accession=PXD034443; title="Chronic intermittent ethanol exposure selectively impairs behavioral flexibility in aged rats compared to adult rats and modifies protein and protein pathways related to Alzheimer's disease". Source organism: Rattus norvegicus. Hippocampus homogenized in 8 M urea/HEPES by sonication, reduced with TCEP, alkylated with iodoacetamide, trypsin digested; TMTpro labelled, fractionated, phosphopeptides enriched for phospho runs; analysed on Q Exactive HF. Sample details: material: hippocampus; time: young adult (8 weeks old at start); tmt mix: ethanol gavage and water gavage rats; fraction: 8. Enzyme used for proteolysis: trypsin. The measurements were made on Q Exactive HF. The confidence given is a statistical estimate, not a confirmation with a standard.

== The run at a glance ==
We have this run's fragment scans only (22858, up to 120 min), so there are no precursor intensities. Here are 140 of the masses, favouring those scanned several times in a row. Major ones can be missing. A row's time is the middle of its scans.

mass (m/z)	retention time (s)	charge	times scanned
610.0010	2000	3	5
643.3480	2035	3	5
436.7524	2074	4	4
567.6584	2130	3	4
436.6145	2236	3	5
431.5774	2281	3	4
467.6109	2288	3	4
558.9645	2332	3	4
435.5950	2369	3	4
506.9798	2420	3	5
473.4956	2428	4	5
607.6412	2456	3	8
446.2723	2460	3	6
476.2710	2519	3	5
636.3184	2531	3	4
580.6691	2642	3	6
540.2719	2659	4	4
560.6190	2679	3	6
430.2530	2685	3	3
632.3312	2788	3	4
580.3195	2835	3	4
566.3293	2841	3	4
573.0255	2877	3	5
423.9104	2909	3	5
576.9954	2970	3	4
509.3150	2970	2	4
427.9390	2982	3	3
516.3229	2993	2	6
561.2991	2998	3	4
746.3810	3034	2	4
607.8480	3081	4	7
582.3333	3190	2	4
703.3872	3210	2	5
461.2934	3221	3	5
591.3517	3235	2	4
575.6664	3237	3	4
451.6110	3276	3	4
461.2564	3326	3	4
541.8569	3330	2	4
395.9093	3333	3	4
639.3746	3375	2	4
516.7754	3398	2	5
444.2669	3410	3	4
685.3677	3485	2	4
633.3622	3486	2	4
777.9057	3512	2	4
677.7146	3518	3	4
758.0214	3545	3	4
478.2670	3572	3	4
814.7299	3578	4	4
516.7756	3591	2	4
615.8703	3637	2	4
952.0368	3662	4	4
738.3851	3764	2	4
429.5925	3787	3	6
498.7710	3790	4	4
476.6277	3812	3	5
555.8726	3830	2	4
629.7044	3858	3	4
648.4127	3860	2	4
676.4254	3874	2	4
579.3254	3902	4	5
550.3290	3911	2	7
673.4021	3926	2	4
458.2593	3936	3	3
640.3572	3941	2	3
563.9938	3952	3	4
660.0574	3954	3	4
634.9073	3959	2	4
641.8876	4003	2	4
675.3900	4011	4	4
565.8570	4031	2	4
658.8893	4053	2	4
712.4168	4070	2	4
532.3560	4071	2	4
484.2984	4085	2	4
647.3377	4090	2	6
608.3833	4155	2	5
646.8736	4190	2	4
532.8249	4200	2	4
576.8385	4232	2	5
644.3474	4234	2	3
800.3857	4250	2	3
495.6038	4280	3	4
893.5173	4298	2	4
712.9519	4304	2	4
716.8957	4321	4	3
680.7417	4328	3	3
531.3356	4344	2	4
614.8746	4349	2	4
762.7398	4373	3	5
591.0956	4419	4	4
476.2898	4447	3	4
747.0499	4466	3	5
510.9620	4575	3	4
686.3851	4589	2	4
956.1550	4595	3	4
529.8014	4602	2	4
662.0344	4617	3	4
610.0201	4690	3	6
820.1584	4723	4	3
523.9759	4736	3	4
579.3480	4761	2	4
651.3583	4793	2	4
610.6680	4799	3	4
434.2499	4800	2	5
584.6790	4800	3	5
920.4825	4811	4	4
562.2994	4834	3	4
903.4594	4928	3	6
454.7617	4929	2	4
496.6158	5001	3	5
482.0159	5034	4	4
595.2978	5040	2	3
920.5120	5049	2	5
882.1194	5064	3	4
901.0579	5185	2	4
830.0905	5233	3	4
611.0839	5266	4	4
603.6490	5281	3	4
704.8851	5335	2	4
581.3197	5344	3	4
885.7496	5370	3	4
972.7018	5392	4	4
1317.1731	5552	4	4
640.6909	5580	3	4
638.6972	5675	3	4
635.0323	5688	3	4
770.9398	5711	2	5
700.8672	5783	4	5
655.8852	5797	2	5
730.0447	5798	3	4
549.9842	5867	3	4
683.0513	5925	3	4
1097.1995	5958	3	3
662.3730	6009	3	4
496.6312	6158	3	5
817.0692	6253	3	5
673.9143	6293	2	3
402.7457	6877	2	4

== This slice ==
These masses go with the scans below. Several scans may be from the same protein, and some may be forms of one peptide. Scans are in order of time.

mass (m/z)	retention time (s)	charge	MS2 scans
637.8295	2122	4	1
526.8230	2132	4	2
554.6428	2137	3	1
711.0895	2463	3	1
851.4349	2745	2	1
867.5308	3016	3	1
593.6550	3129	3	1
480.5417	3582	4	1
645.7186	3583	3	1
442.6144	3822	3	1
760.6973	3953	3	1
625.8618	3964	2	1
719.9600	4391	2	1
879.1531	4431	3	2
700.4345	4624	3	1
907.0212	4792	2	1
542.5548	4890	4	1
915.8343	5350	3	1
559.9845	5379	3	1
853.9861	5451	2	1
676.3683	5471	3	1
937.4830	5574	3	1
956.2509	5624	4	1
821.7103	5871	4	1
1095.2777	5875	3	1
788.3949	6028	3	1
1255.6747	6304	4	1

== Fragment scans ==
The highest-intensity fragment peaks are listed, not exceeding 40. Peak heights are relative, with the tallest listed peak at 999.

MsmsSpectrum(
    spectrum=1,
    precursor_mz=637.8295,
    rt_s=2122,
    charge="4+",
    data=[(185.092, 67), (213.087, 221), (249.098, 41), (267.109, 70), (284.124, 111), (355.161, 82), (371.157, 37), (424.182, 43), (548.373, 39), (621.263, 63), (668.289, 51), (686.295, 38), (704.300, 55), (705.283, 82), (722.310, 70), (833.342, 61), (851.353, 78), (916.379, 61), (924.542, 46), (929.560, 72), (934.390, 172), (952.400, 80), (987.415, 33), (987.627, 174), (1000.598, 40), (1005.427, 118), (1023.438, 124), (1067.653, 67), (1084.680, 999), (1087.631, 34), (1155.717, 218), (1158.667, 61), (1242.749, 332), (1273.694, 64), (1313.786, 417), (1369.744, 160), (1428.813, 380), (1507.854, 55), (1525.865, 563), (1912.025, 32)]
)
Sequences that fit:
#1 EHPEQTETAPDASAPPSVRPK[+304.2071] (very strong, 99%)
Protein: (E3-independent) E2 ubiquitin-conjugating enzyme (Ube2o, A0A8I6A0W6)
Peak assignments: 185.092 is internal-PS, 213.087 is internal-PD, 249.098 is b(2)-H2O, 267.109 is b(2), 284.124 is internal-APD, 355.161 is internal-PEQ, 371.157 is internal-PDAS, 548.373 is y(2), 621.263 is b(5), 686.295 is internal-PEQTET, 704.300 is b(6)-H2O, 705.283 is b(6)-NH3, 722.310 is b(6), 833.342 is b(7)-H2O, 851.353 is b(7), 934.390 is b(8)-H2O, 952.400 is b(8), 987.627 is y(6), 1005.427 is b(9)-H2O, 1023.438 is b(9), 1067.653 is y(7)-NH3, 1084.680 is y(7), 1155.717 is y(8), 1242.749 is y(9), 1313.786 is y(10), 1428.813 is y(11), 1507.854 is y(12)-H2O, 1525.865 is y(12)

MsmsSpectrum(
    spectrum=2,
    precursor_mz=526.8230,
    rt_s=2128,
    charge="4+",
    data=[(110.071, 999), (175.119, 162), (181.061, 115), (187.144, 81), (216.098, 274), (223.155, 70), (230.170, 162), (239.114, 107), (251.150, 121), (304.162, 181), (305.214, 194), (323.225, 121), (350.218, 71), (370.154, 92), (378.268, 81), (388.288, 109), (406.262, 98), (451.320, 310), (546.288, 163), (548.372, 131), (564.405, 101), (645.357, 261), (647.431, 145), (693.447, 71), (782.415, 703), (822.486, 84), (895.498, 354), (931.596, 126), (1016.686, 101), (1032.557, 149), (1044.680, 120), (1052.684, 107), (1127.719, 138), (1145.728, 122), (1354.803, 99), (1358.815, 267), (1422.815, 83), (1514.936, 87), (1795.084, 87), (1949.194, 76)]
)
Sequences that fit:
#1 [+304.2071]-K[+304.2071]HGLTHEELK[+304.2071] (very strong, 99%)
Protein: Thyroid hormone receptor-associated protein 3 (Thrap3, Q5M7V8)
Peak assignments: 110.071 is immonium H, 305.214 is intact tag, 451.320 is y(1), 564.405 is y(2), 693.447 is y(3), 822.486 is y(4), 931.596 is b(3), 1016.686 is a(4), 1044.680 is b(4), 1127.719 is b(5)-H2O, 1145.728 is b(5)

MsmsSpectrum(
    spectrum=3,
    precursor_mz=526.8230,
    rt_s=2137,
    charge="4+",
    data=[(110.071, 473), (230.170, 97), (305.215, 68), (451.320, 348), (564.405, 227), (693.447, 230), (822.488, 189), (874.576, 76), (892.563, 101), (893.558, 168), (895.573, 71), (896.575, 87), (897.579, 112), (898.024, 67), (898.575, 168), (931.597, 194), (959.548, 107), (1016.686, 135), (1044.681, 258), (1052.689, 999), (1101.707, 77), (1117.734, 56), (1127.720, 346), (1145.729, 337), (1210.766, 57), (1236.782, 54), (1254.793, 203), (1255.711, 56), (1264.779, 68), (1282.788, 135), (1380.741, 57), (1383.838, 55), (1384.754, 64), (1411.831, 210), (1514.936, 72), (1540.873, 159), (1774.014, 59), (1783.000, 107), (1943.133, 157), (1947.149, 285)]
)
Same precursor as scan 2 and at about the same time. Recurring here: that scan's b(3), b(4), b(5), y(1), y(2), y(3) and y(4).
Sequences that fit:
#1 [+304.2071]-K[+304.2071]HGLTHEELK[+304.2071] (very strong, 99%)
Protein: Thyroid hormone receptor-associated protein 3 (Thrap3, Q5M7V8)
Peak assignments: 110.071 is immonium H, 305.215 is intact tag, 451.320 is y(1), 564.405 is y(2), 693.447 is y(3), 822.488 is y(4), 874.576 is b(2), 931.597 is b(3), 959.548 is y(5), 1016.686 is a(4), 1044.681 is b(4), 1117.734 is a(5), 1127.720 is b(5)-H2O, 1145.729 is b(5), 1254.793 is a(6), 1264.779 is b(6)-H2O, 1282.788 is b(6), 1383.838 is a(7), 1411.831 is b(7), 1540.873 is b(8)

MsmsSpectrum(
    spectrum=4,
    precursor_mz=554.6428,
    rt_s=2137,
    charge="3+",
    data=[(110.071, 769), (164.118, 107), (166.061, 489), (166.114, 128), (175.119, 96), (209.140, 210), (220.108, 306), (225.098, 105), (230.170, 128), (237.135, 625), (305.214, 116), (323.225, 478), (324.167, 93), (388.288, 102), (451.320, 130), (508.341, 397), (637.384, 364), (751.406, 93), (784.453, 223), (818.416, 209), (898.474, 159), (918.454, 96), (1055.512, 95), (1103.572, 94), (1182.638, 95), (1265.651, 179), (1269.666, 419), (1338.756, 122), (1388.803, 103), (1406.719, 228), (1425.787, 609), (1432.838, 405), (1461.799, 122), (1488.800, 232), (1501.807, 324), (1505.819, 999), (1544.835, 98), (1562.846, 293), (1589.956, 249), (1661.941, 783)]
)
Sequences that fit:
#1 [+304.2071]-VHSSYFEGK[+304.2071] (very strong, 99%)
Protein: IQ motif and SEC7 domain-containing protein 1 (Iqsec1, A0A0G2JUG7)
Peak assignments: 110.071 is immonium H, 305.214 is intact tag, 451.320 is y(1), 508.341 is y(2), 637.384 is y(3), 784.453 is y(4), 1103.572 is y(7)-H2O

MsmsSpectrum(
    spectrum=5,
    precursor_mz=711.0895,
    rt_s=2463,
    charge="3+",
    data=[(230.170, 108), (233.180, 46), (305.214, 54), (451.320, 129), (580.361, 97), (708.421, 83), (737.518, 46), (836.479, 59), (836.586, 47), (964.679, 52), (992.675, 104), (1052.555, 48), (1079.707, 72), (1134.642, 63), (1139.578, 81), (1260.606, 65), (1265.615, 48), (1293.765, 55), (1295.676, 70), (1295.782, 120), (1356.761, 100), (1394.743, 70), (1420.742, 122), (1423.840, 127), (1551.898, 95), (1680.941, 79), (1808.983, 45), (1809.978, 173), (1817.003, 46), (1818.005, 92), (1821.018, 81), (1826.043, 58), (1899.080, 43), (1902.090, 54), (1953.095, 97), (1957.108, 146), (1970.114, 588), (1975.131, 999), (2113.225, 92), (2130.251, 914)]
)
Sequences that fit:
#1 [+304.2071]-K[+304.2071]VGVSSEQQEK[+304.2071] (very strong, 99%)
Protein: Isoform 2 of Ankyrin-3 (Ank3, O70511-2) (or a close relative)
Peak assignments: 305.214 is intact tag, 451.320 is y(1), 580.361 is y(2), 708.421 is y(3), 737.518 is b(1), 836.479 is y(4), 836.586 is b(2), 964.679 is a(4), 992.675 is b(4), 1052.555 is y(6), 1079.707 is b(5), 1139.578 is y(7), 1295.676 is y(9), 1295.782 is b(7), 1394.743 is y(10), 1423.840 is b(8), 1551.898 is b(9), 1680.941 is b(10)

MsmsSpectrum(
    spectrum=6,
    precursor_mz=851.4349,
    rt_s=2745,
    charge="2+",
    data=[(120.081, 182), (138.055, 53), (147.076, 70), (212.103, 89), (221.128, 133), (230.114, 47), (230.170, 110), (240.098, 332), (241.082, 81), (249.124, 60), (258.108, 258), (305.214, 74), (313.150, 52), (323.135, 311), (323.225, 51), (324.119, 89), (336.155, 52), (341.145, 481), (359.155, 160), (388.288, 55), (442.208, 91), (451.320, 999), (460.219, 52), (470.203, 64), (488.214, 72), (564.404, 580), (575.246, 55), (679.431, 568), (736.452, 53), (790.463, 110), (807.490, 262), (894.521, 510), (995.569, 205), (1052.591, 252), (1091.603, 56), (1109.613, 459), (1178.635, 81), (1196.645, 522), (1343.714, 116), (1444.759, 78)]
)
Sequences that fit:
#1 EQTFSGGTSQDIK[+304.2071] (very strong, 99%)
Protein: Thyroid hormone receptor-associated protein 3 (Thrap3, Q5M7V8)
Peak assignments: 120.081 is immonium F, 221.128 is internal-TF-CO, 230.114 is a(2), 240.098 is b(2)-H2O, 241.082 is b(2)-NH3, 249.124 is internal-TF, 258.108 is b(2), 305.214 is intact tag, 336.155 is internal-TFS, 341.145 is b(3)-H2O, 359.155 is b(3), 451.320 is y(1), 488.214 is b(4)-H2O, 564.404 is y(2), 575.246 is b(5)-H2O, 679.431 is y(3), 790.463 is y(4)-NH3, 807.490 is y(4), 894.521 is y(5), 995.569 is y(6), 1052.591 is y(7), 1091.603 is y(8)-H2O, 1109.613 is y(8), 1178.635 is y(9)-H2O, 1196.645 is y(9), 1343.714 is y(10), 1444.759 is y(11)

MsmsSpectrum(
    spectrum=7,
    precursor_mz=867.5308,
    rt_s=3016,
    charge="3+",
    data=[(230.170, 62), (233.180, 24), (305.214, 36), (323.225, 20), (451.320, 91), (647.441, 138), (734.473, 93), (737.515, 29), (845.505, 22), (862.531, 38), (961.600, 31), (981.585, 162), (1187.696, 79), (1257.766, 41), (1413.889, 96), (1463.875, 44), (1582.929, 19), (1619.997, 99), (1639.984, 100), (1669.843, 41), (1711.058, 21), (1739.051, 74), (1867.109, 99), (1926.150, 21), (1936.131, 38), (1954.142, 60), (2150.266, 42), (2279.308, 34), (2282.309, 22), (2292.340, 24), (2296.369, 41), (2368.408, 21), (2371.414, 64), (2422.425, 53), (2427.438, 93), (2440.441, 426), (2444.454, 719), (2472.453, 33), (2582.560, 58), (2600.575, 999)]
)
Sequences that fit:
#1 [+304.2071]-K[+304.2071]EDK[+304.2071]PEVQSPVK[+304.2071] (very strong, 99%)
Protein: (E3-independent) E2 ubiquitin-conjugating enzyme (Ube2o, A0A8I6A0W6)
Peak assignments: 305.214 is intact tag, 451.320 is y(1), 647.441 is y(3), 734.473 is y(4), 737.515 is b(1), 845.505 is y(5)-NH3, 862.531 is y(5), 961.600 is y(6), 981.585 is b(3), 1187.696 is y(8), 1413.889 is b(4), 1619.997 is y(9), 1639.984 is b(6), 1711.058 is a(7), 1739.051 is b(7), 1867.109 is b(8), 1926.150 is a(9), 1936.131 is b(9)-H2O, 1954.142 is b(9), 2150.266 is b(11), 2600.575 is parent

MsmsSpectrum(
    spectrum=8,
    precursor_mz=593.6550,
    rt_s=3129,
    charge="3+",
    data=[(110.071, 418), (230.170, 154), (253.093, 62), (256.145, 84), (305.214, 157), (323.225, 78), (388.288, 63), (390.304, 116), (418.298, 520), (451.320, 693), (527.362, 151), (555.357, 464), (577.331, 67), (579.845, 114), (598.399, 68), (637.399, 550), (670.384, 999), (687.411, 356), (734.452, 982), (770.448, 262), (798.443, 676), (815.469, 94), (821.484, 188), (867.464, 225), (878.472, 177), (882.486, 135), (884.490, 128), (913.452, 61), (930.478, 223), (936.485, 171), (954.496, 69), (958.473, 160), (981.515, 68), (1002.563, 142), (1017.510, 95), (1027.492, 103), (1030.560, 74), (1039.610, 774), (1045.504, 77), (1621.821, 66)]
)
Sequences that fit:
#1 [+304.2071]-LHDQC[+57.0215]SPWK[+304.2071] (very strong, 99%)
Protein: Folate receptor 1 (Adult), isoform CRA_b (Folr1, A6I6X2)
Peak assignments: 110.071 is immonium H, 253.093 is internal-HD, 305.214 is intact tag, 390.304 is a(1), 418.298 is b(1), 451.320 is y(1), 527.362 is a(2), 555.357 is b(2), 637.399 is y(2), 670.384 is b(3), 734.452 is y(3), 770.448 is a(4), 798.443 is b(4), 821.484 is y(4), 930.478 is a(5), 958.473 is b(5), 981.515 is y(5), 1017.510 is a(6), 1027.492 is b(6)-H2O, 1045.504 is b(6)

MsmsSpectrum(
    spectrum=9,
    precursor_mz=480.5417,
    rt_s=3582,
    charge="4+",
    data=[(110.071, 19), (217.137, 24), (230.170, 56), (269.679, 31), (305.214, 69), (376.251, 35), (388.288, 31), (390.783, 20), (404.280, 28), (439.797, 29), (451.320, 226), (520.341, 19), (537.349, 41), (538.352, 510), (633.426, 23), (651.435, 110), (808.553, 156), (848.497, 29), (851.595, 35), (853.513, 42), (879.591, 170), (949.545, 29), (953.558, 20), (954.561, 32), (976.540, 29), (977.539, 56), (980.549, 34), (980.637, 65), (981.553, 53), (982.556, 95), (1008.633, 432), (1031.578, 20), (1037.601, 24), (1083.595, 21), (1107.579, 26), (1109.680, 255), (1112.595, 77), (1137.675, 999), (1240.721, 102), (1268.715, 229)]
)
Sequences that fit:
#1 [+304.2071]-AK[+304.2071]AEEMLSK[+304.2071] (very strong, 99%)
Protein: Growth factor receptor-bound protein 2 (Grb2, P62994)
Peak assignments: 269.679 is y(2)++, 305.214 is intact tag, 376.251 is b(1), 451.320 is y(1), 520.341 is y(2)-H2O, 538.352 is y(2), 633.426 is y(3)-H2O, 651.435 is y(3), 808.553 is b(2), 851.595 is a(3), 879.591 is b(3), 980.637 is a(4), 1008.633 is b(4), 1109.680 is a(5), 1137.675 is b(5), 1240.721 is a(6), 1268.715 is b(6)

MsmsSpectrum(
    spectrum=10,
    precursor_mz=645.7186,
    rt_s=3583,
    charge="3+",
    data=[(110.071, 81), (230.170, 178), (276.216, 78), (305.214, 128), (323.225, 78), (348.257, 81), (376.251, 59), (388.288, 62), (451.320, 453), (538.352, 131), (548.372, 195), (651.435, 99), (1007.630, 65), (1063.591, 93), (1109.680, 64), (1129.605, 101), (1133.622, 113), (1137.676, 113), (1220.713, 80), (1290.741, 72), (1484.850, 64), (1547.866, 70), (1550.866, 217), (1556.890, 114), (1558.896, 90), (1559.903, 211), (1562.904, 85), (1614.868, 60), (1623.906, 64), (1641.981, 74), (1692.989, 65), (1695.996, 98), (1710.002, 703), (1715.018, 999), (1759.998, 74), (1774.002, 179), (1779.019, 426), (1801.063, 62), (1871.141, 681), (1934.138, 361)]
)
Compared with scan 9, this peptide measures about 16.00 Da heavier. Recurring here: scan 9's b(1), b(5), y(1), y(2) and y(3).
Sequences that fit:
#1 [+304.2071]-AK[+304.2071]AEEM[+15.9949]LSK[+304.2071] (very strong, 99%)
Protein: Growth factor receptor-bound protein 2 (Grb2, P62994)
Peak assignments: 305.214 is intact tag, 348.257 is a(1), 376.251 is b(1), 451.320 is y(1), 538.352 is y(2), 651.435 is y(3), 1063.591 is y(7)-CH4SO, 1109.680 is a(5), 1137.676 is b(5), 1220.713 is b(6)-CH4SO, 1559.903 is y(8)

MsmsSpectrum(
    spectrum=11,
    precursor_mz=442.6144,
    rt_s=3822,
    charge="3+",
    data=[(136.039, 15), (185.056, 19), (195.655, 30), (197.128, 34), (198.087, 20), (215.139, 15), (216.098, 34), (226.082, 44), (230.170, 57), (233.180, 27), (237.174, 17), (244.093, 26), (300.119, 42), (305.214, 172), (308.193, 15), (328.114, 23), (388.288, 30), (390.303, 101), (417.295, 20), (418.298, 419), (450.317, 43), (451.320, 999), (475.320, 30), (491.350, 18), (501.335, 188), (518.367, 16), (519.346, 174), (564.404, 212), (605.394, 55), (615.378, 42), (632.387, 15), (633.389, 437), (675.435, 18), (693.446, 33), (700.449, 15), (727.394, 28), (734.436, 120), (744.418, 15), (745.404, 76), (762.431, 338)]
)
Sequences that fit:
#1 [+304.2071]-VATGELK[+304.2071] (strong, 90%)
Protein: Histone deacetylase 4 (Hdac4, Q99P99)
Peak assignments: 305.214 is intact tag, 451.320 is y(1), 475.320 is b(2), 564.404 is y(2), 605.394 is a(4), 615.378 is b(4)-H2O, 633.389 is b(4), 675.435 is y(3)-H2O, 693.446 is y(3), 734.436 is a(5), 744.418 is b(5)-H2O, 762.431 is b(5)

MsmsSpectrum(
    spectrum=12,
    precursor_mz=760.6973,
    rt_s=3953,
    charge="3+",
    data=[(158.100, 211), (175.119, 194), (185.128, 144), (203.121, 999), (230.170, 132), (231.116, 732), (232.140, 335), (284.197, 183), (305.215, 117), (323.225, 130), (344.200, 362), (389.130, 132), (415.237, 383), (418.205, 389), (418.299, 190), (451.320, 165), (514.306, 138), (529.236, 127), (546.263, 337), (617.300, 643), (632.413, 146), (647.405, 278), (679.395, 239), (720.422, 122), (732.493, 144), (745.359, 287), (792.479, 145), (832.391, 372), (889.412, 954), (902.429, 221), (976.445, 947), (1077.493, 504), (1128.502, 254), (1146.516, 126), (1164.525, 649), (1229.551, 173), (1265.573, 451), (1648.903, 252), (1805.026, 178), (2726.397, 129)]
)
Sequences that fit:
#1 MVLAVSDGELTSTSGSQAQGEGR (very strong, 99%)
Protein: Regulator of G-protein signaling 14 (Rgs14, O08773)
Peak assignments: 175.119 is y(1), 185.128 is internal-LA, 203.121 is a(2), 231.116 is b(2), 232.140 is y(2), 284.197 is internal-VLA, 344.200 is b(3), 389.130 is internal-SDGE, 415.237 is b(4), 418.205 is y(4), 514.306 is b(5), 529.236 is y(5)-NH3, 546.263 is y(5), 617.300 is y(6), 745.359 is y(7), 832.391 is y(8), 889.412 is y(9), 902.429 is b(9), 976.445 is y(10), 1077.493 is y(11), 1146.516 is y(12)-H2O, 1164.525 is y(12), 1265.573 is y(13)

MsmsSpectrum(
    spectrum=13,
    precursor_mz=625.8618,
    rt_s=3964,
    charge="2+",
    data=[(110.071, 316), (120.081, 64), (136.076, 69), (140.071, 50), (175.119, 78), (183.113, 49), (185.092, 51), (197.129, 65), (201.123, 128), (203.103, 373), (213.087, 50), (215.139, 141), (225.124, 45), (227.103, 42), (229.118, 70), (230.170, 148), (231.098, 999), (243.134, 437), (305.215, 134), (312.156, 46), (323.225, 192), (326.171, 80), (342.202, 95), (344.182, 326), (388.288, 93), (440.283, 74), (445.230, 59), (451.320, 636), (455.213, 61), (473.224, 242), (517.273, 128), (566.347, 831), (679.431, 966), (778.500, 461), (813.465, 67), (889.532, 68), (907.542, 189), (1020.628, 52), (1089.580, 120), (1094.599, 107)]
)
Sequences that fit:
#1 TELEVLDK[+304.2071] (very strong, 99%)
Protein: Intersectin 2 (Itsn2, A0A8I6A8K6)
Peak assignments: 201.123 is internal-EV-CO, 203.103 is a(2), 213.087 is b(2)-H2O, 215.139 is internal-EL-CO, 225.124 is internal-EL-H2O, 229.118 is internal-EV, 231.098 is b(2), 243.134 is internal-EL, 305.215 is intact tag, 326.171 is b(3)-H2O, 342.202 is internal-LEV, 344.182 is b(3), 445.230 is a(4), 451.320 is y(1), 455.213 is b(4)-H2O, 473.224 is b(4), 566.347 is y(2), 679.431 is y(3), 778.500 is y(4), 889.532 is y(5)-H2O, 907.542 is y(5), 1020.628 is y(6)

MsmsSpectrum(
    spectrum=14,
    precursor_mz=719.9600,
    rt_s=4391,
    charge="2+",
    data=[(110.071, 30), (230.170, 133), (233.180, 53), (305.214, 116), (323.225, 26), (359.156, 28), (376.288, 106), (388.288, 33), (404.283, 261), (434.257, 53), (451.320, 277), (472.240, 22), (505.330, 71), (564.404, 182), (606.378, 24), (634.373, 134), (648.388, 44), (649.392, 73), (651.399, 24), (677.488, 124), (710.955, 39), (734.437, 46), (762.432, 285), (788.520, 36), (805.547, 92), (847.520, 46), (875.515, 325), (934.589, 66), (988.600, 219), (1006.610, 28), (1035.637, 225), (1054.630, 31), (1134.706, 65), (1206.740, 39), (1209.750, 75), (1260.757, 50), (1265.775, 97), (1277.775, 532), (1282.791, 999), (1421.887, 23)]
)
Sequences that fit:
#1 [+304.2071]-VTEQLLK[+304.2071] (weak, 50%)
#2 [+304.2071]-VTEQIIK[+304.2071] (weak, 50%)
Leucine and isoleucine cannot be told apart here.
Protein: Signal-induced proliferation-associated 1 like 3 (Sipa1l3, F1LYG2)
Peak assignments for the leading candidate: 305.214 is intact tag, 359.156 is internal-TEQ, 376.288 is a(1), 404.283 is b(1), 451.320 is y(1), 472.240 is internal-TEQL, 505.330 is b(2), 564.404 is y(2), 606.378 is a(3), 634.373 is b(3), 677.488 is y(3), 710.955 is parent-H2O++, 734.437 is a(4), 762.432 is b(4), 788.520 is y(4)-NH3, 805.547 is y(4), 847.520 is a(5), 875.515 is b(5), 934.589 is y(5), 988.600 is b(6), 1035.637 is y(6)

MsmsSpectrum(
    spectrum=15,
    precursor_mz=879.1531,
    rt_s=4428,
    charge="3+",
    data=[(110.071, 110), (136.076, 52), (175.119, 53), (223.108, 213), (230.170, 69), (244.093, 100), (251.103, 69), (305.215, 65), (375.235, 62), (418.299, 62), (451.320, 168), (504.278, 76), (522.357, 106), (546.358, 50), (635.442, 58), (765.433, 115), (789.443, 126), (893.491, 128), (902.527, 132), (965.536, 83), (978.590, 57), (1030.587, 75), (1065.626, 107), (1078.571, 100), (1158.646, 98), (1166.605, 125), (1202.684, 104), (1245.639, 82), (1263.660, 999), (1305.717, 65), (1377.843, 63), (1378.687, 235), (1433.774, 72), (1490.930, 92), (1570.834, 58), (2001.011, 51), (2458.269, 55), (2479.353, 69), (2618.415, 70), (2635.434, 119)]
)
Sequences that fit:
#1 [+304.2071]-LQENLQQFQHSTNQLAK[+304.2071] (very strong, 99%)
Protein: Syntaxin-12 (Stx12, G3V7P1)
Peak assignments: 110.071 is immonium H, 305.215 is intact tag, 418.299 is b(1), 451.320 is y(1), 522.357 is y(2), 546.358 is b(2), 635.442 is y(3), 789.443 is b(4), 902.527 is b(5), 978.590 is y(6), 1030.587 is b(6), 1065.626 is y(7), 1158.646 is b(7), 1202.684 is y(8), 1305.717 is b(8), 1433.774 is b(9), 1570.834 is b(10), 2001.011 is b(14), 2635.434 is parent

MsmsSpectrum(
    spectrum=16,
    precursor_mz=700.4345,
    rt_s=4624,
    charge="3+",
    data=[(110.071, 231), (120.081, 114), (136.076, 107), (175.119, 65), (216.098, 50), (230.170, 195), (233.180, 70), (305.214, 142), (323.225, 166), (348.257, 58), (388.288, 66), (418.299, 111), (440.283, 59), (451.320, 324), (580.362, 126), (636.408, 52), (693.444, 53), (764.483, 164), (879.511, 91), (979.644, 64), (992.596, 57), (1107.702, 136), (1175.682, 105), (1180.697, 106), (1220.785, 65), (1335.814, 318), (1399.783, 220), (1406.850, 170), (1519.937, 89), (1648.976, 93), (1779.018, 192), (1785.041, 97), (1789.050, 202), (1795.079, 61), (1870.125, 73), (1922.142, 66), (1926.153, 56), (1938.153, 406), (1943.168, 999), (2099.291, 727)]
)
Sequences that fit:
#1 [+304.2071]-LK[+304.2071]EQLDALEK[+304.2071] (very strong, 99%)
Protein: Intersectin 2 (Itsn2, A0A8I6A8K6)
Peak assignments: 305.214 is intact tag, 418.299 is b(1), 451.320 is y(1), 580.362 is y(2), 693.444 is y(3), 764.483 is y(4), 879.511 is y(5), 979.644 is b(3), 992.596 is y(6), 1107.702 is b(4), 1220.785 is b(5), 1335.814 is b(6), 1406.850 is b(7), 1519.937 is b(8), 1648.976 is b(9), 2099.291 is parent

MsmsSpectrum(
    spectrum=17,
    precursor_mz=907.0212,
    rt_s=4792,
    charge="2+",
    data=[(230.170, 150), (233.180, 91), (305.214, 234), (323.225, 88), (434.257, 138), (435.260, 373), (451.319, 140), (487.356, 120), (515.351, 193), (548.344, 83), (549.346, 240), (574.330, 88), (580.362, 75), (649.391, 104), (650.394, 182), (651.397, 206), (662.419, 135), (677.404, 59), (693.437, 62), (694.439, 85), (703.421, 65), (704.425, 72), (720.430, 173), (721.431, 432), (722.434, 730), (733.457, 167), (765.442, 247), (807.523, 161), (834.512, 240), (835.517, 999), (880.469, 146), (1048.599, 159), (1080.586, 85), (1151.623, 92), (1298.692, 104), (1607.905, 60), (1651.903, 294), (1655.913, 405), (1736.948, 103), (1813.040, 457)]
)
Sequences that fit:
#1 [+304.2071]-PIFATVDGQEK[+304.2071] (very strong, 99%)
Protein: Mitochondrial-processing peptidase subunit alpha (Pmpca, P20069)
Peak assignments: 305.214 is intact tag, 451.319 is y(1), 487.356 is a(2), 515.351 is b(2), 580.362 is y(2), 662.419 is b(3), 733.457 is b(4), 765.442 is y(4), 834.512 is b(5), 880.469 is y(5), 1048.599 is b(7), 1080.586 is y(7), 1151.623 is y(8), 1298.692 is y(9), 1813.040 is parent

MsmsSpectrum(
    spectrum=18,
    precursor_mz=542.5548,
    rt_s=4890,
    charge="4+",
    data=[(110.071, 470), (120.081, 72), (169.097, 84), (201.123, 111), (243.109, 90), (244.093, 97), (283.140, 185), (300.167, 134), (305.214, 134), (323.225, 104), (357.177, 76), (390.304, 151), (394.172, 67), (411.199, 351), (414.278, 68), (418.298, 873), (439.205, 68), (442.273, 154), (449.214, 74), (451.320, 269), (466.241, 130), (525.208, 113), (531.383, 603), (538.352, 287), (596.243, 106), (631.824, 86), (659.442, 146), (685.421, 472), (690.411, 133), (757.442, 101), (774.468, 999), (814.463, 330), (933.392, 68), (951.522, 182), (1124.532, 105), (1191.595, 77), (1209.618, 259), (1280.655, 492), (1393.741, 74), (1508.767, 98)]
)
Sequences that fit:
#1 [+304.2071]-ILQDIASGNHEFSK[+304.2071] (very strong, 99%)
Protein: NADH-ubiquinone oxidoreductase 75 kDa subunit, mitochondrial (Ndufs1, Q66HF1)
Peak assignments: 110.071 is immonium H, 120.081 is immonium F, 244.093 is internal-QD, 305.214 is intact tag, 357.177 is internal-LQD, 390.304 is a(1), 418.298 is b(1), 451.320 is y(1), 531.383 is b(2), 538.352 is y(2), 631.824 is y(9)-H2O++, 659.442 is b(3), 685.421 is y(3), 757.442 is b(4)-NH3, 774.468 is b(4), 814.463 is y(4), 951.522 is y(5), 1209.618 is y(8), 1280.655 is y(9), 1393.741 is y(10), 1508.767 is y(11)

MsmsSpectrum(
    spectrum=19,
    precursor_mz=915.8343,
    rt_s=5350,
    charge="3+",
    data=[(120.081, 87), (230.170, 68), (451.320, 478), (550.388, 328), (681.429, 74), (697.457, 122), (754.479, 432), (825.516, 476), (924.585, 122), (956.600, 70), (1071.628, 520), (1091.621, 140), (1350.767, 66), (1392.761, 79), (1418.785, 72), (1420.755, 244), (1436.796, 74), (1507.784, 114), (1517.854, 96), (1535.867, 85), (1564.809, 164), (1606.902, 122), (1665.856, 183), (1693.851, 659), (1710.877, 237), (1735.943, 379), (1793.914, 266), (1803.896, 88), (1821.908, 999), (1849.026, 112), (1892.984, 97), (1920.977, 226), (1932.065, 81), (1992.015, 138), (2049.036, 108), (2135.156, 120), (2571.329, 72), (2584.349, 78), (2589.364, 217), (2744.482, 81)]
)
Sequences that fit:
#1 [+304.2071]-RPWLVDYGESGEQVAGFVK[+304.2071] (very strong, 99%)
Protein: Carboxypeptidase (Ctsa, A6JXC2)
Peak assignments: 120.081 is immonium F, 451.320 is y(1), 550.388 is y(2), 697.457 is y(3), 754.479 is y(4), 825.516 is y(5), 924.585 is y(6), 956.600 is b(5), 1071.628 is b(6), 1392.761 is a(9), 1420.755 is b(9), 1507.784 is b(10), 1564.809 is b(11), 1665.856 is a(12), 1693.851 is b(12), 1793.914 is a(13), 1803.896 is b(13)-H2O, 1821.908 is b(13), 1892.984 is a(14), 1920.977 is b(14), 1992.015 is b(15), 2049.036 is b(16)

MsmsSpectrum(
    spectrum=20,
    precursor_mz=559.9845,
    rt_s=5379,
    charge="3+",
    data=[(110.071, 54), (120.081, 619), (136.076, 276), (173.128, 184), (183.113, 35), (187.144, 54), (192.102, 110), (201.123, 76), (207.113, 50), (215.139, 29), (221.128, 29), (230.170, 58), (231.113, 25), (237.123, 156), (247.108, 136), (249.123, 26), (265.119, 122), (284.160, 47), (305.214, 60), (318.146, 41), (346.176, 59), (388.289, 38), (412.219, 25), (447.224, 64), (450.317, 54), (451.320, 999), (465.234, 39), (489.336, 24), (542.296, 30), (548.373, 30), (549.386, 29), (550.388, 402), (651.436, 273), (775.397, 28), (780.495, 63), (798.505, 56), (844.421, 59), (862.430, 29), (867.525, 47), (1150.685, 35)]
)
Sequences that fit:
#1 YTVTLGGTSFTVK[+304.2071] (very strong, 99%)
Protein: Protein FAM210A (Fam210a, Q5XIJ4)
Peak assignments: 120.081 is immonium F, 136.076 is immonium Y, 173.128 is internal-TV-CO, 183.113 is internal-TV-H2O, 187.144 is internal-TL-CO, 201.123 is internal-TV, 215.139 is internal-TL, 221.128 is internal-FT-CO, 231.113 is internal-FT-H2O, 237.123 is a(2), 247.108 is b(2)-H2O, 249.123 is internal-FT, 265.119 is b(2), 305.214 is intact tag, 346.176 is b(3)-H2O, 447.224 is b(4)-H2O, 451.320 is y(1), 465.234 is b(4), 550.388 is y(2), 651.436 is y(3), 775.397 is b(8)-H2O, 780.495 is y(4)-H2O, 798.505 is y(4), 862.430 is b(9)-H2O, 867.525 is y(5)-H2O

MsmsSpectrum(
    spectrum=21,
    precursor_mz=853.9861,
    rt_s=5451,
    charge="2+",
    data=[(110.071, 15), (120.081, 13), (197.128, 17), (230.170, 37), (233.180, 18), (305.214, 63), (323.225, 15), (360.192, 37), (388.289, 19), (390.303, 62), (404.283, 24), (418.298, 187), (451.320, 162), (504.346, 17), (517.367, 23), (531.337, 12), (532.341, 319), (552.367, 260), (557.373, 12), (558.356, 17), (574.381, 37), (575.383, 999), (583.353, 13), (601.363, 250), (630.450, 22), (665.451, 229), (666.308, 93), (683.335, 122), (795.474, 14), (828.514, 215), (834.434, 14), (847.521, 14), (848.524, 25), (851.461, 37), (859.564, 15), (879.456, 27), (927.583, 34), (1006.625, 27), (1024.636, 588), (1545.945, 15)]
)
Sequences that fit: not identified

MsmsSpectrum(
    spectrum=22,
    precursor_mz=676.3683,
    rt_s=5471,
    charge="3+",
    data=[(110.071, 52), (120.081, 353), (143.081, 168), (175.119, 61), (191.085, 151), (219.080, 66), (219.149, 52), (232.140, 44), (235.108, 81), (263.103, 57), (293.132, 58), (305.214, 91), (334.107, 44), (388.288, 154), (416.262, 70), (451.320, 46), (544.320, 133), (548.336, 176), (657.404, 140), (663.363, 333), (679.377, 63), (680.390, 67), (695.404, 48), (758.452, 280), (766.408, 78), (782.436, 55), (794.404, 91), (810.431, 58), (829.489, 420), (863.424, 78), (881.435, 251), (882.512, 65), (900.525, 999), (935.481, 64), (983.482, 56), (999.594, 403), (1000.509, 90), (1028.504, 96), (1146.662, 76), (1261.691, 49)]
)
Sequences that fit:
#1 SMDK[+304.2071]DFVAATIQAIGR (very strong, 99%)
Protein: AP-3 complex subunit beta (Ap3b2, A0ABK0LE23)
Peak assignments: 120.081 is immonium F, 143.081 is internal-AA, 175.119 is y(1), 191.085 is a(2), 219.080 is b(2), 232.140 is y(2), 235.108 is internal-DF-CO, 263.103 is internal-DF, 305.214 is intact tag, 334.107 is b(3), 416.262 is y(4), 544.320 is y(5), 548.336 is internal-DK[+304.2071], 657.404 is y(6), 663.363 is internal-DK[+304.2071]D, 679.377 is internal-MDK[+304.2071], 695.404 is internal-K[+304.2071]DF, 758.452 is y(7), 766.408 is b(4), 794.404 is internal-MDK[+304.2071]D, 810.431 is internal-DK[+304.2071]DF, 829.489 is y(8), 863.424 is b(5)-H2O, 881.435 is b(5), 882.512 is y(9)-H2O, 900.525 is y(9), 999.594 is y(10), 1000.509 is a(6), 1028.504 is b(6), 1146.662 is y(11), 1261.691 is y(12)

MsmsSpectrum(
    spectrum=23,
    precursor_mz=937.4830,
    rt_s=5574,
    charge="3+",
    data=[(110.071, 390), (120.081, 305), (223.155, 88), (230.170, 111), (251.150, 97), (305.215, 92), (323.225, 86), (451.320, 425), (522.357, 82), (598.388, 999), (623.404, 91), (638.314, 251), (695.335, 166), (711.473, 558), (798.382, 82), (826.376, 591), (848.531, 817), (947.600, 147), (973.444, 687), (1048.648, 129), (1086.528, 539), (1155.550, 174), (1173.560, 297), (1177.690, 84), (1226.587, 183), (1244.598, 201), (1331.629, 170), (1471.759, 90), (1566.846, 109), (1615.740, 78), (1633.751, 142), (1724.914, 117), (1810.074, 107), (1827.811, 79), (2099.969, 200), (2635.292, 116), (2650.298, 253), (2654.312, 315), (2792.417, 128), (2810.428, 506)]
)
Sequences that fit:
#1 [+304.2071]-SMDGMFLSASSNTETVHIFK[+304.2071] (very strong, 99%)
Protein: WD repeat domain phosphoinositide-interacting protein 2 (Wipi2, Q6AY57)
Peak assignments: 110.071 is immonium H, 120.081 is immonium F, 223.155 is internal-HI-CO, 251.150 is internal-HI, 305.215 is intact tag, 451.320 is y(1), 598.388 is y(2), 638.314 is b(3), 695.335 is b(4), 711.473 is y(3), 798.382 is a(5), 826.376 is b(5), 848.531 is y(4), 947.600 is y(5), 973.444 is b(6), 1048.648 is y(6), 1086.528 is b(7), 1155.550 is b(8)-H2O, 1173.560 is b(8), 1177.690 is y(7), 1226.587 is b(9)-H2O, 1244.598 is b(9), 1331.629 is b(10), 1566.846 is y(11), 1615.740 is b(13)-H2O, 1633.751 is b(13), 1724.914 is y(13), 2099.969 is b(17), 2810.428 is parent

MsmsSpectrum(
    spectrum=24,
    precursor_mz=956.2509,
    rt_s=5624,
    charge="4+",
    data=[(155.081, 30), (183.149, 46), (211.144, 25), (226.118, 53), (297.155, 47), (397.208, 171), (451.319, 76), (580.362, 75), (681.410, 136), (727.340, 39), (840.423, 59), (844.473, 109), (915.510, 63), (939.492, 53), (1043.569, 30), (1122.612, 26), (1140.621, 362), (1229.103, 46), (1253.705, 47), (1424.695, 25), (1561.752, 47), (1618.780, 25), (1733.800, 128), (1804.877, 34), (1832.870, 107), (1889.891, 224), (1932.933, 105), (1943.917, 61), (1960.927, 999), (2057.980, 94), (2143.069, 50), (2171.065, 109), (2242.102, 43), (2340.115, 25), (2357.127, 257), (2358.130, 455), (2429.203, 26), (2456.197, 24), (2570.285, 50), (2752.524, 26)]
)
Sequences that fit:
#1 [+304.2071]-DC[+57.0215]FIVYQGHHGDVGAPIADVILPGAAYTEK[+304.2071] (very strong, 99%)
Protein: NADH-ubiquinone oxidoreductase 75 kDa subunit, mitochondrial (Ndufs1, Q66HF1)
Peak assignments: 155.081 is internal-PG, 183.149 is internal-PI-CO, 211.144 is internal-PI, 226.118 is internal-GAP, 297.155 is internal-PGAA, 397.208 is internal-PIAD, 451.319 is y(1), 580.362 is y(2), 681.410 is y(3), 727.340 is b(3), 840.423 is b(4), 844.473 is y(4), 915.510 is y(5), 939.492 is b(5), 1043.569 is y(7), 1122.612 is y(8)-H2O, 1140.621 is y(8), 1253.705 is y(9), 1424.695 is b(9), 1561.752 is b(10), 1618.780 is b(11), 1733.800 is b(12), 1804.877 is a(13), 1832.870 is b(13), 1889.891 is b(14), 1932.933 is a(15), 1943.917 is b(15)-NH3, 1960.927 is b(15), 2057.980 is b(16), 2143.069 is a(17), 2171.065 is b(17), 2242.102 is b(18), 2340.115 is b(19)-NH3, 2357.127 is b(19), 2358.130 is b(19) 13C, 2456.197 is b(20)

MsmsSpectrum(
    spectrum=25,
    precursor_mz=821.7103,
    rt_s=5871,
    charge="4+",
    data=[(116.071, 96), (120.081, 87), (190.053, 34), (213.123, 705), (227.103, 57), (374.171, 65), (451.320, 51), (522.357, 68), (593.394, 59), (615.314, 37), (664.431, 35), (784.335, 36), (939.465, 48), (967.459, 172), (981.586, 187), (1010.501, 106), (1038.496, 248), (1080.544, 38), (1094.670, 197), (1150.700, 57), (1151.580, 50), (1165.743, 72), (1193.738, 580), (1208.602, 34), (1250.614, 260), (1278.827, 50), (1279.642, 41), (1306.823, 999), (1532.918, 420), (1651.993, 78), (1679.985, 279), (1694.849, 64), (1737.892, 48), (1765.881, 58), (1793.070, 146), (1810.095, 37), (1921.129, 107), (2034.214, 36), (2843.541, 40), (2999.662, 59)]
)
Sequences that fit:
#1 [+304.2071]-K[+304.2071]EDLVLPEFLQLPSQRPGSQEAPP (strong, 90%)
Protein: Regulator of G-protein signaling 14 (Rgs14, O08773)
Peak assignments: 116.071 is y(1), 120.081 is immonium F, 213.123 is y(2), 227.103 is internal-PE, 374.171 is internal-PEF, 615.314 is internal-PEFLQ, 981.586 is b(3), 1094.670 is b(4), 1165.743 is a(5), 1193.738 is b(5), 1250.614 is y(12), 1278.827 is a(6), 1306.823 is b(6), 1532.918 is b(8), 1651.993 is a(9), 1679.985 is b(9), 1793.070 is b(10), 1921.129 is b(11), 2034.214 is b(12)

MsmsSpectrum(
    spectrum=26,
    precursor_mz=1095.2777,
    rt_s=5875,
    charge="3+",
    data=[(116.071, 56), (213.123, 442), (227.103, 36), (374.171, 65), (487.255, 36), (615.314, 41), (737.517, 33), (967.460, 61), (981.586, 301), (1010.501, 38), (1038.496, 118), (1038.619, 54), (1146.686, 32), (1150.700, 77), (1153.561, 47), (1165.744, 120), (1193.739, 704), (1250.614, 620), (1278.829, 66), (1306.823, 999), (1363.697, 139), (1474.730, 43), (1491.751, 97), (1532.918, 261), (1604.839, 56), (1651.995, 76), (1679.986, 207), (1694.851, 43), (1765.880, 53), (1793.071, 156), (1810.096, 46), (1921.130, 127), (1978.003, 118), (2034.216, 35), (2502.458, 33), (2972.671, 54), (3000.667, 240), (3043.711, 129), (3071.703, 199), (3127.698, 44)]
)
Same neutral mass as scan 25, at another charge and at about the same time. Shared peaks include scan 25's b(8), b(9), b(10), b(11), b(12), y(1), y(2) and y(12).
Sequences that fit:
#1 [+304.2071]-K[+304.2071]EDLVLPEFLQLPSQRPGSQEAPP (very strong, 99%)
Protein: Regulator of G-protein signaling 14 (Rgs14, O08773)
Peak assignments: 116.071 is y(1), 213.123 is y(2), 227.103 is internal-PE, 374.171 is internal-PEF, 487.255 is internal-LPEF, 615.314 is internal-PEFLQ, 737.517 is b(1), 981.586 is b(3), 1153.561 is y(11), 1165.744 is a(5), 1193.739 is b(5), 1250.614 is y(12), 1278.829 is a(6), 1306.823 is b(6), 1363.697 is y(13), 1474.730 is y(14)-NH3, 1491.751 is y(14), 1532.918 is b(8), 1604.839 is y(15), 1651.995 is a(9), 1679.986 is b(9), 1793.071 is b(10), 1921.130 is b(11), 1978.003 is y(18), 2034.216 is b(12), 2502.458 is b(16), 2972.671 is a(21), 3000.667 is b(21), 3043.711 is a(22), 3071.703 is b(22)

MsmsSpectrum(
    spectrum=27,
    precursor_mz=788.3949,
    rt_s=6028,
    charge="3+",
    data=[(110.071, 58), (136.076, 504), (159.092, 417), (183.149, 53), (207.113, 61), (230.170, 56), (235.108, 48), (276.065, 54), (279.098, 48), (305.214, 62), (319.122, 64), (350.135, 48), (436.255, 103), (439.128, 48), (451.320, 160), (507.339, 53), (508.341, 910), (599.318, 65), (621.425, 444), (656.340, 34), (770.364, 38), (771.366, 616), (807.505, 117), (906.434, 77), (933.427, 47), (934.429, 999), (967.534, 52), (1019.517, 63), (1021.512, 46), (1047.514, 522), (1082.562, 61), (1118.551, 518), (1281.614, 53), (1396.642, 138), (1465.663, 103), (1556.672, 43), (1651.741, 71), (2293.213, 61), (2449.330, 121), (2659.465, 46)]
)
Sequences that fit:
#1 [+304.2071]-MYGDYIAYDC[+57.0215]WLGK[+304.2071] (very strong, 99%)
Protein: (E3-independent) E2 ubiquitin-conjugating enzyme (Ube2o, A0A8I6A0W6)
Peak assignments: 136.076 is immonium Y, 159.092 is immonium W, 207.113 is internal-AY-CO, 235.108 is internal-AY, 276.065 is internal-DC[+57.0215], 279.098 is internal-DY, 305.214 is intact tag, 350.135 is internal-AYD, 436.255 is b(1), 439.128 is internal-YDC[+57.0215], 451.320 is y(1), 508.341 is y(2), 599.318 is b(2), 621.425 is y(3), 656.340 is b(3), 771.366 is b(4), 807.505 is y(4), 906.434 is a(5), 934.429 is b(5), 967.534 is y(5), 1019.517 is a(6), 1047.514 is b(6), 1082.562 is y(6), 1118.551 is b(7), 1281.614 is b(8), 1396.642 is b(9), 1556.672 is b(10)

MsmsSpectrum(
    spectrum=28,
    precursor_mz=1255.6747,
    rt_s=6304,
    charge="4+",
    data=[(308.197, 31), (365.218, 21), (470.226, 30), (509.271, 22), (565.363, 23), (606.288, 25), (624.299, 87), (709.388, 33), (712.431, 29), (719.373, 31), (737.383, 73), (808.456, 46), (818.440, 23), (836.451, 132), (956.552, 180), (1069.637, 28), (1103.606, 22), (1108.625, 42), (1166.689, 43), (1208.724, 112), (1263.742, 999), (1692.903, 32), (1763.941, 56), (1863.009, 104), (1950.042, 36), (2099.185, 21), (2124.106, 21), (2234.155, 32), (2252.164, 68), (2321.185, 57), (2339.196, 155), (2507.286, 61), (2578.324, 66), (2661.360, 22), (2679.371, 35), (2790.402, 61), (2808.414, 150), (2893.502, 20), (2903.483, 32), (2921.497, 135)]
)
Sequences that fit:
#1 [+304.2071]-SQQQK[+304.2071]PEEEAVSSSQSPAATEIPGPLGSDLVPPLPFFNK[+304.2071] (very strong, 99%)
Protein: Reticulon-1 (Rtn1, Q64548)
Peak assignments: 308.197 is internal-PPL, 365.218 is internal-IPGP, 470.226 is internal-PAATE, 509.271 is internal-PGPLGS, 565.363 is y(2), 712.431 is y(3), 956.552 is y(5), 1069.637 is y(6), 1166.689 is y(7), 1208.724 is b(5), 1263.742 is y(8), 1692.903 is b(9), 1763.941 is b(10), 1863.009 is b(11), 1950.042 is b(12), 2099.185 is y(17), 2124.106 is b(14), 2234.155 is b(15)-H2O, 2252.164 is b(15), 2321.185 is b(16)-H2O, 2339.196 is b(16), 2507.286 is b(18), 2578.324 is b(19), 2661.360 is b(20)-H2O, 2679.371 is b(20), 2790.402 is b(21)-H2O, 2808.414 is b(21), 2893.502 is a(22), 2903.483 is b(22)-H2O, 2921.497 is b(22)

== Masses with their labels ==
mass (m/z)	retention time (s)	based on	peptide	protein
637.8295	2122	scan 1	EHPEQTETAPDASAPPSVRPK[+304.2071]	Ube2o
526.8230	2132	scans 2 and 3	[+304.2071]-K[+304.2071]HGLTHEELK[+304.2071]	Thrap3
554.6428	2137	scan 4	[+304.2071]-VHSSYFEGK[+304.2071]	Iqsec1
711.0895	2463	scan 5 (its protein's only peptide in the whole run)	[+304.2071]-K[+304.2071]VGVSSEQQEK[+304.2071]	Ank3 (or a close relative) (rests on one peptide)
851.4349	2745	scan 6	EQTFSGGTSQDIK[+304.2071]	Thrap3
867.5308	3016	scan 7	[+304.2071]-K[+304.2071]EDK[+304.2071]PEVQSPVK[+304.2071]	Ube2o
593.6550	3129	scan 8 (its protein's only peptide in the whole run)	[+304.2071]-LHDQC[+57.0215]SPWK[+304.2071]	Folr1 (rests on one peptide)
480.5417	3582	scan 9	[+304.2071]-AK[+304.2071]AEEMLSK[+304.2071]	Grb2
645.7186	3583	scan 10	[+304.2071]-AK[+304.2071]AEEM[+15.9949]LSK[+304.2071]	Grb2
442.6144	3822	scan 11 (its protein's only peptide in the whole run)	[+304.2071]-VATGELK[+304.2071]	Hdac4 (rests on one peptide)
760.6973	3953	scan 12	MVLAVSDGELTSTSGSQAQGEGR	Rgs14
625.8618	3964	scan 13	TELEVLDK[+304.2071]	Itsn2
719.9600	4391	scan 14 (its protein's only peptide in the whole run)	[+304.2071]-VTEQLLK[+304.2071] (I or L uncertain)	Sipa1l3 (rests on one peptide)
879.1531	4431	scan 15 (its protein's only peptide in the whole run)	[+304.2071]-LQENLQQFQHSTNQLAK[+304.2071]	Stx12 (rests on one peptide)
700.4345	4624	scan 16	[+304.2071]-LK[+304.2071]EQLDALEK[+304.2071]	Itsn2
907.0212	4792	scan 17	[+304.2071]-PIFATVDGQEK[+304.2071]	Pmpca
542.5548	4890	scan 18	[+304.2071]-ILQDIASGNHEFSK[+304.2071]	Ndufs1
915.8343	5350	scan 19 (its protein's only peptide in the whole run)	[+304.2071]-RPWLVDYGESGEQVAGFVK[+304.2071]	Ctsa (rests on one peptide)
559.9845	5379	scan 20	YTVTLGGTSFTVK[+304.2071]	Fam210a
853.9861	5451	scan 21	unlabelled	-
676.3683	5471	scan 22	SMDK[+304.2071]DFVAATIQAIGR	Ap3b2
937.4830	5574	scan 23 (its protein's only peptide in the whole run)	[+304.2071]-SMDGMFLSASSNTETVHIFK[+304.2071]	Wipi2 (rests on one peptide)
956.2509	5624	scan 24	[+304.2071]-DC[+57.0215]FIVYQGHHGDVGAPIADVILPGAAYTEK[+304.2071]	Ndufs1
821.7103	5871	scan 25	[+304.2071]-K[+304.2071]EDLVLPEFLQLPSQRPGSQEAPP	Rgs14
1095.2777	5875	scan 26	[+304.2071]-K[+304.2071]EDLVLPEFLQLPSQRPGSQEAPP	Rgs14
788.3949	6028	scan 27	[+304.2071]-MYGDYIAYDC[+57.0215]WLGK[+304.2071]	Ube2o
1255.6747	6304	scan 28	[+304.2071]-SQQQK[+304.2071]PEEEAVSSSQSPAATEIPGPLGSDLVPPLPFFNK[+304.2071]	Rtn1

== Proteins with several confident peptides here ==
- Scans 1, 7 and 27: 3 peptides of (E3-independent) E2 ubiquitin-conjugating enzyme (Ube2o, A0A8I6A0W6). These scans cover residues 197-210, 888-899 and 1214-1234 of its 1291 residues.
- Scans 2, 3 and 6: 2 peptides of Thyroid hormone receptor-associated protein 3 (Thrap3, Q5M7V8). These scans cover residues 203-215 and 685-694 of its 951 residues.
- Scans 12, 25 and 26: 2 peptides of Regulator of G-protein signaling 14 (Rgs14, O08773). These scans cover residues 15-37 and 521-544 of its 544 residues.
- Scans 13 and 16: 2 peptides of Intersectin 2 (Itsn2, A0A8I6A8K6). These scans cover residues 555-562 and 629-638 of its 1716 residues.
- Scans 18 and 24: 2 peptides of NADH-ubiquinone oxidoreductase 75 kDa subunit, mitochondrial (Ndufs1, Q66HF1). These scans cover residues 451-464 and 563-592 of its 727 residues.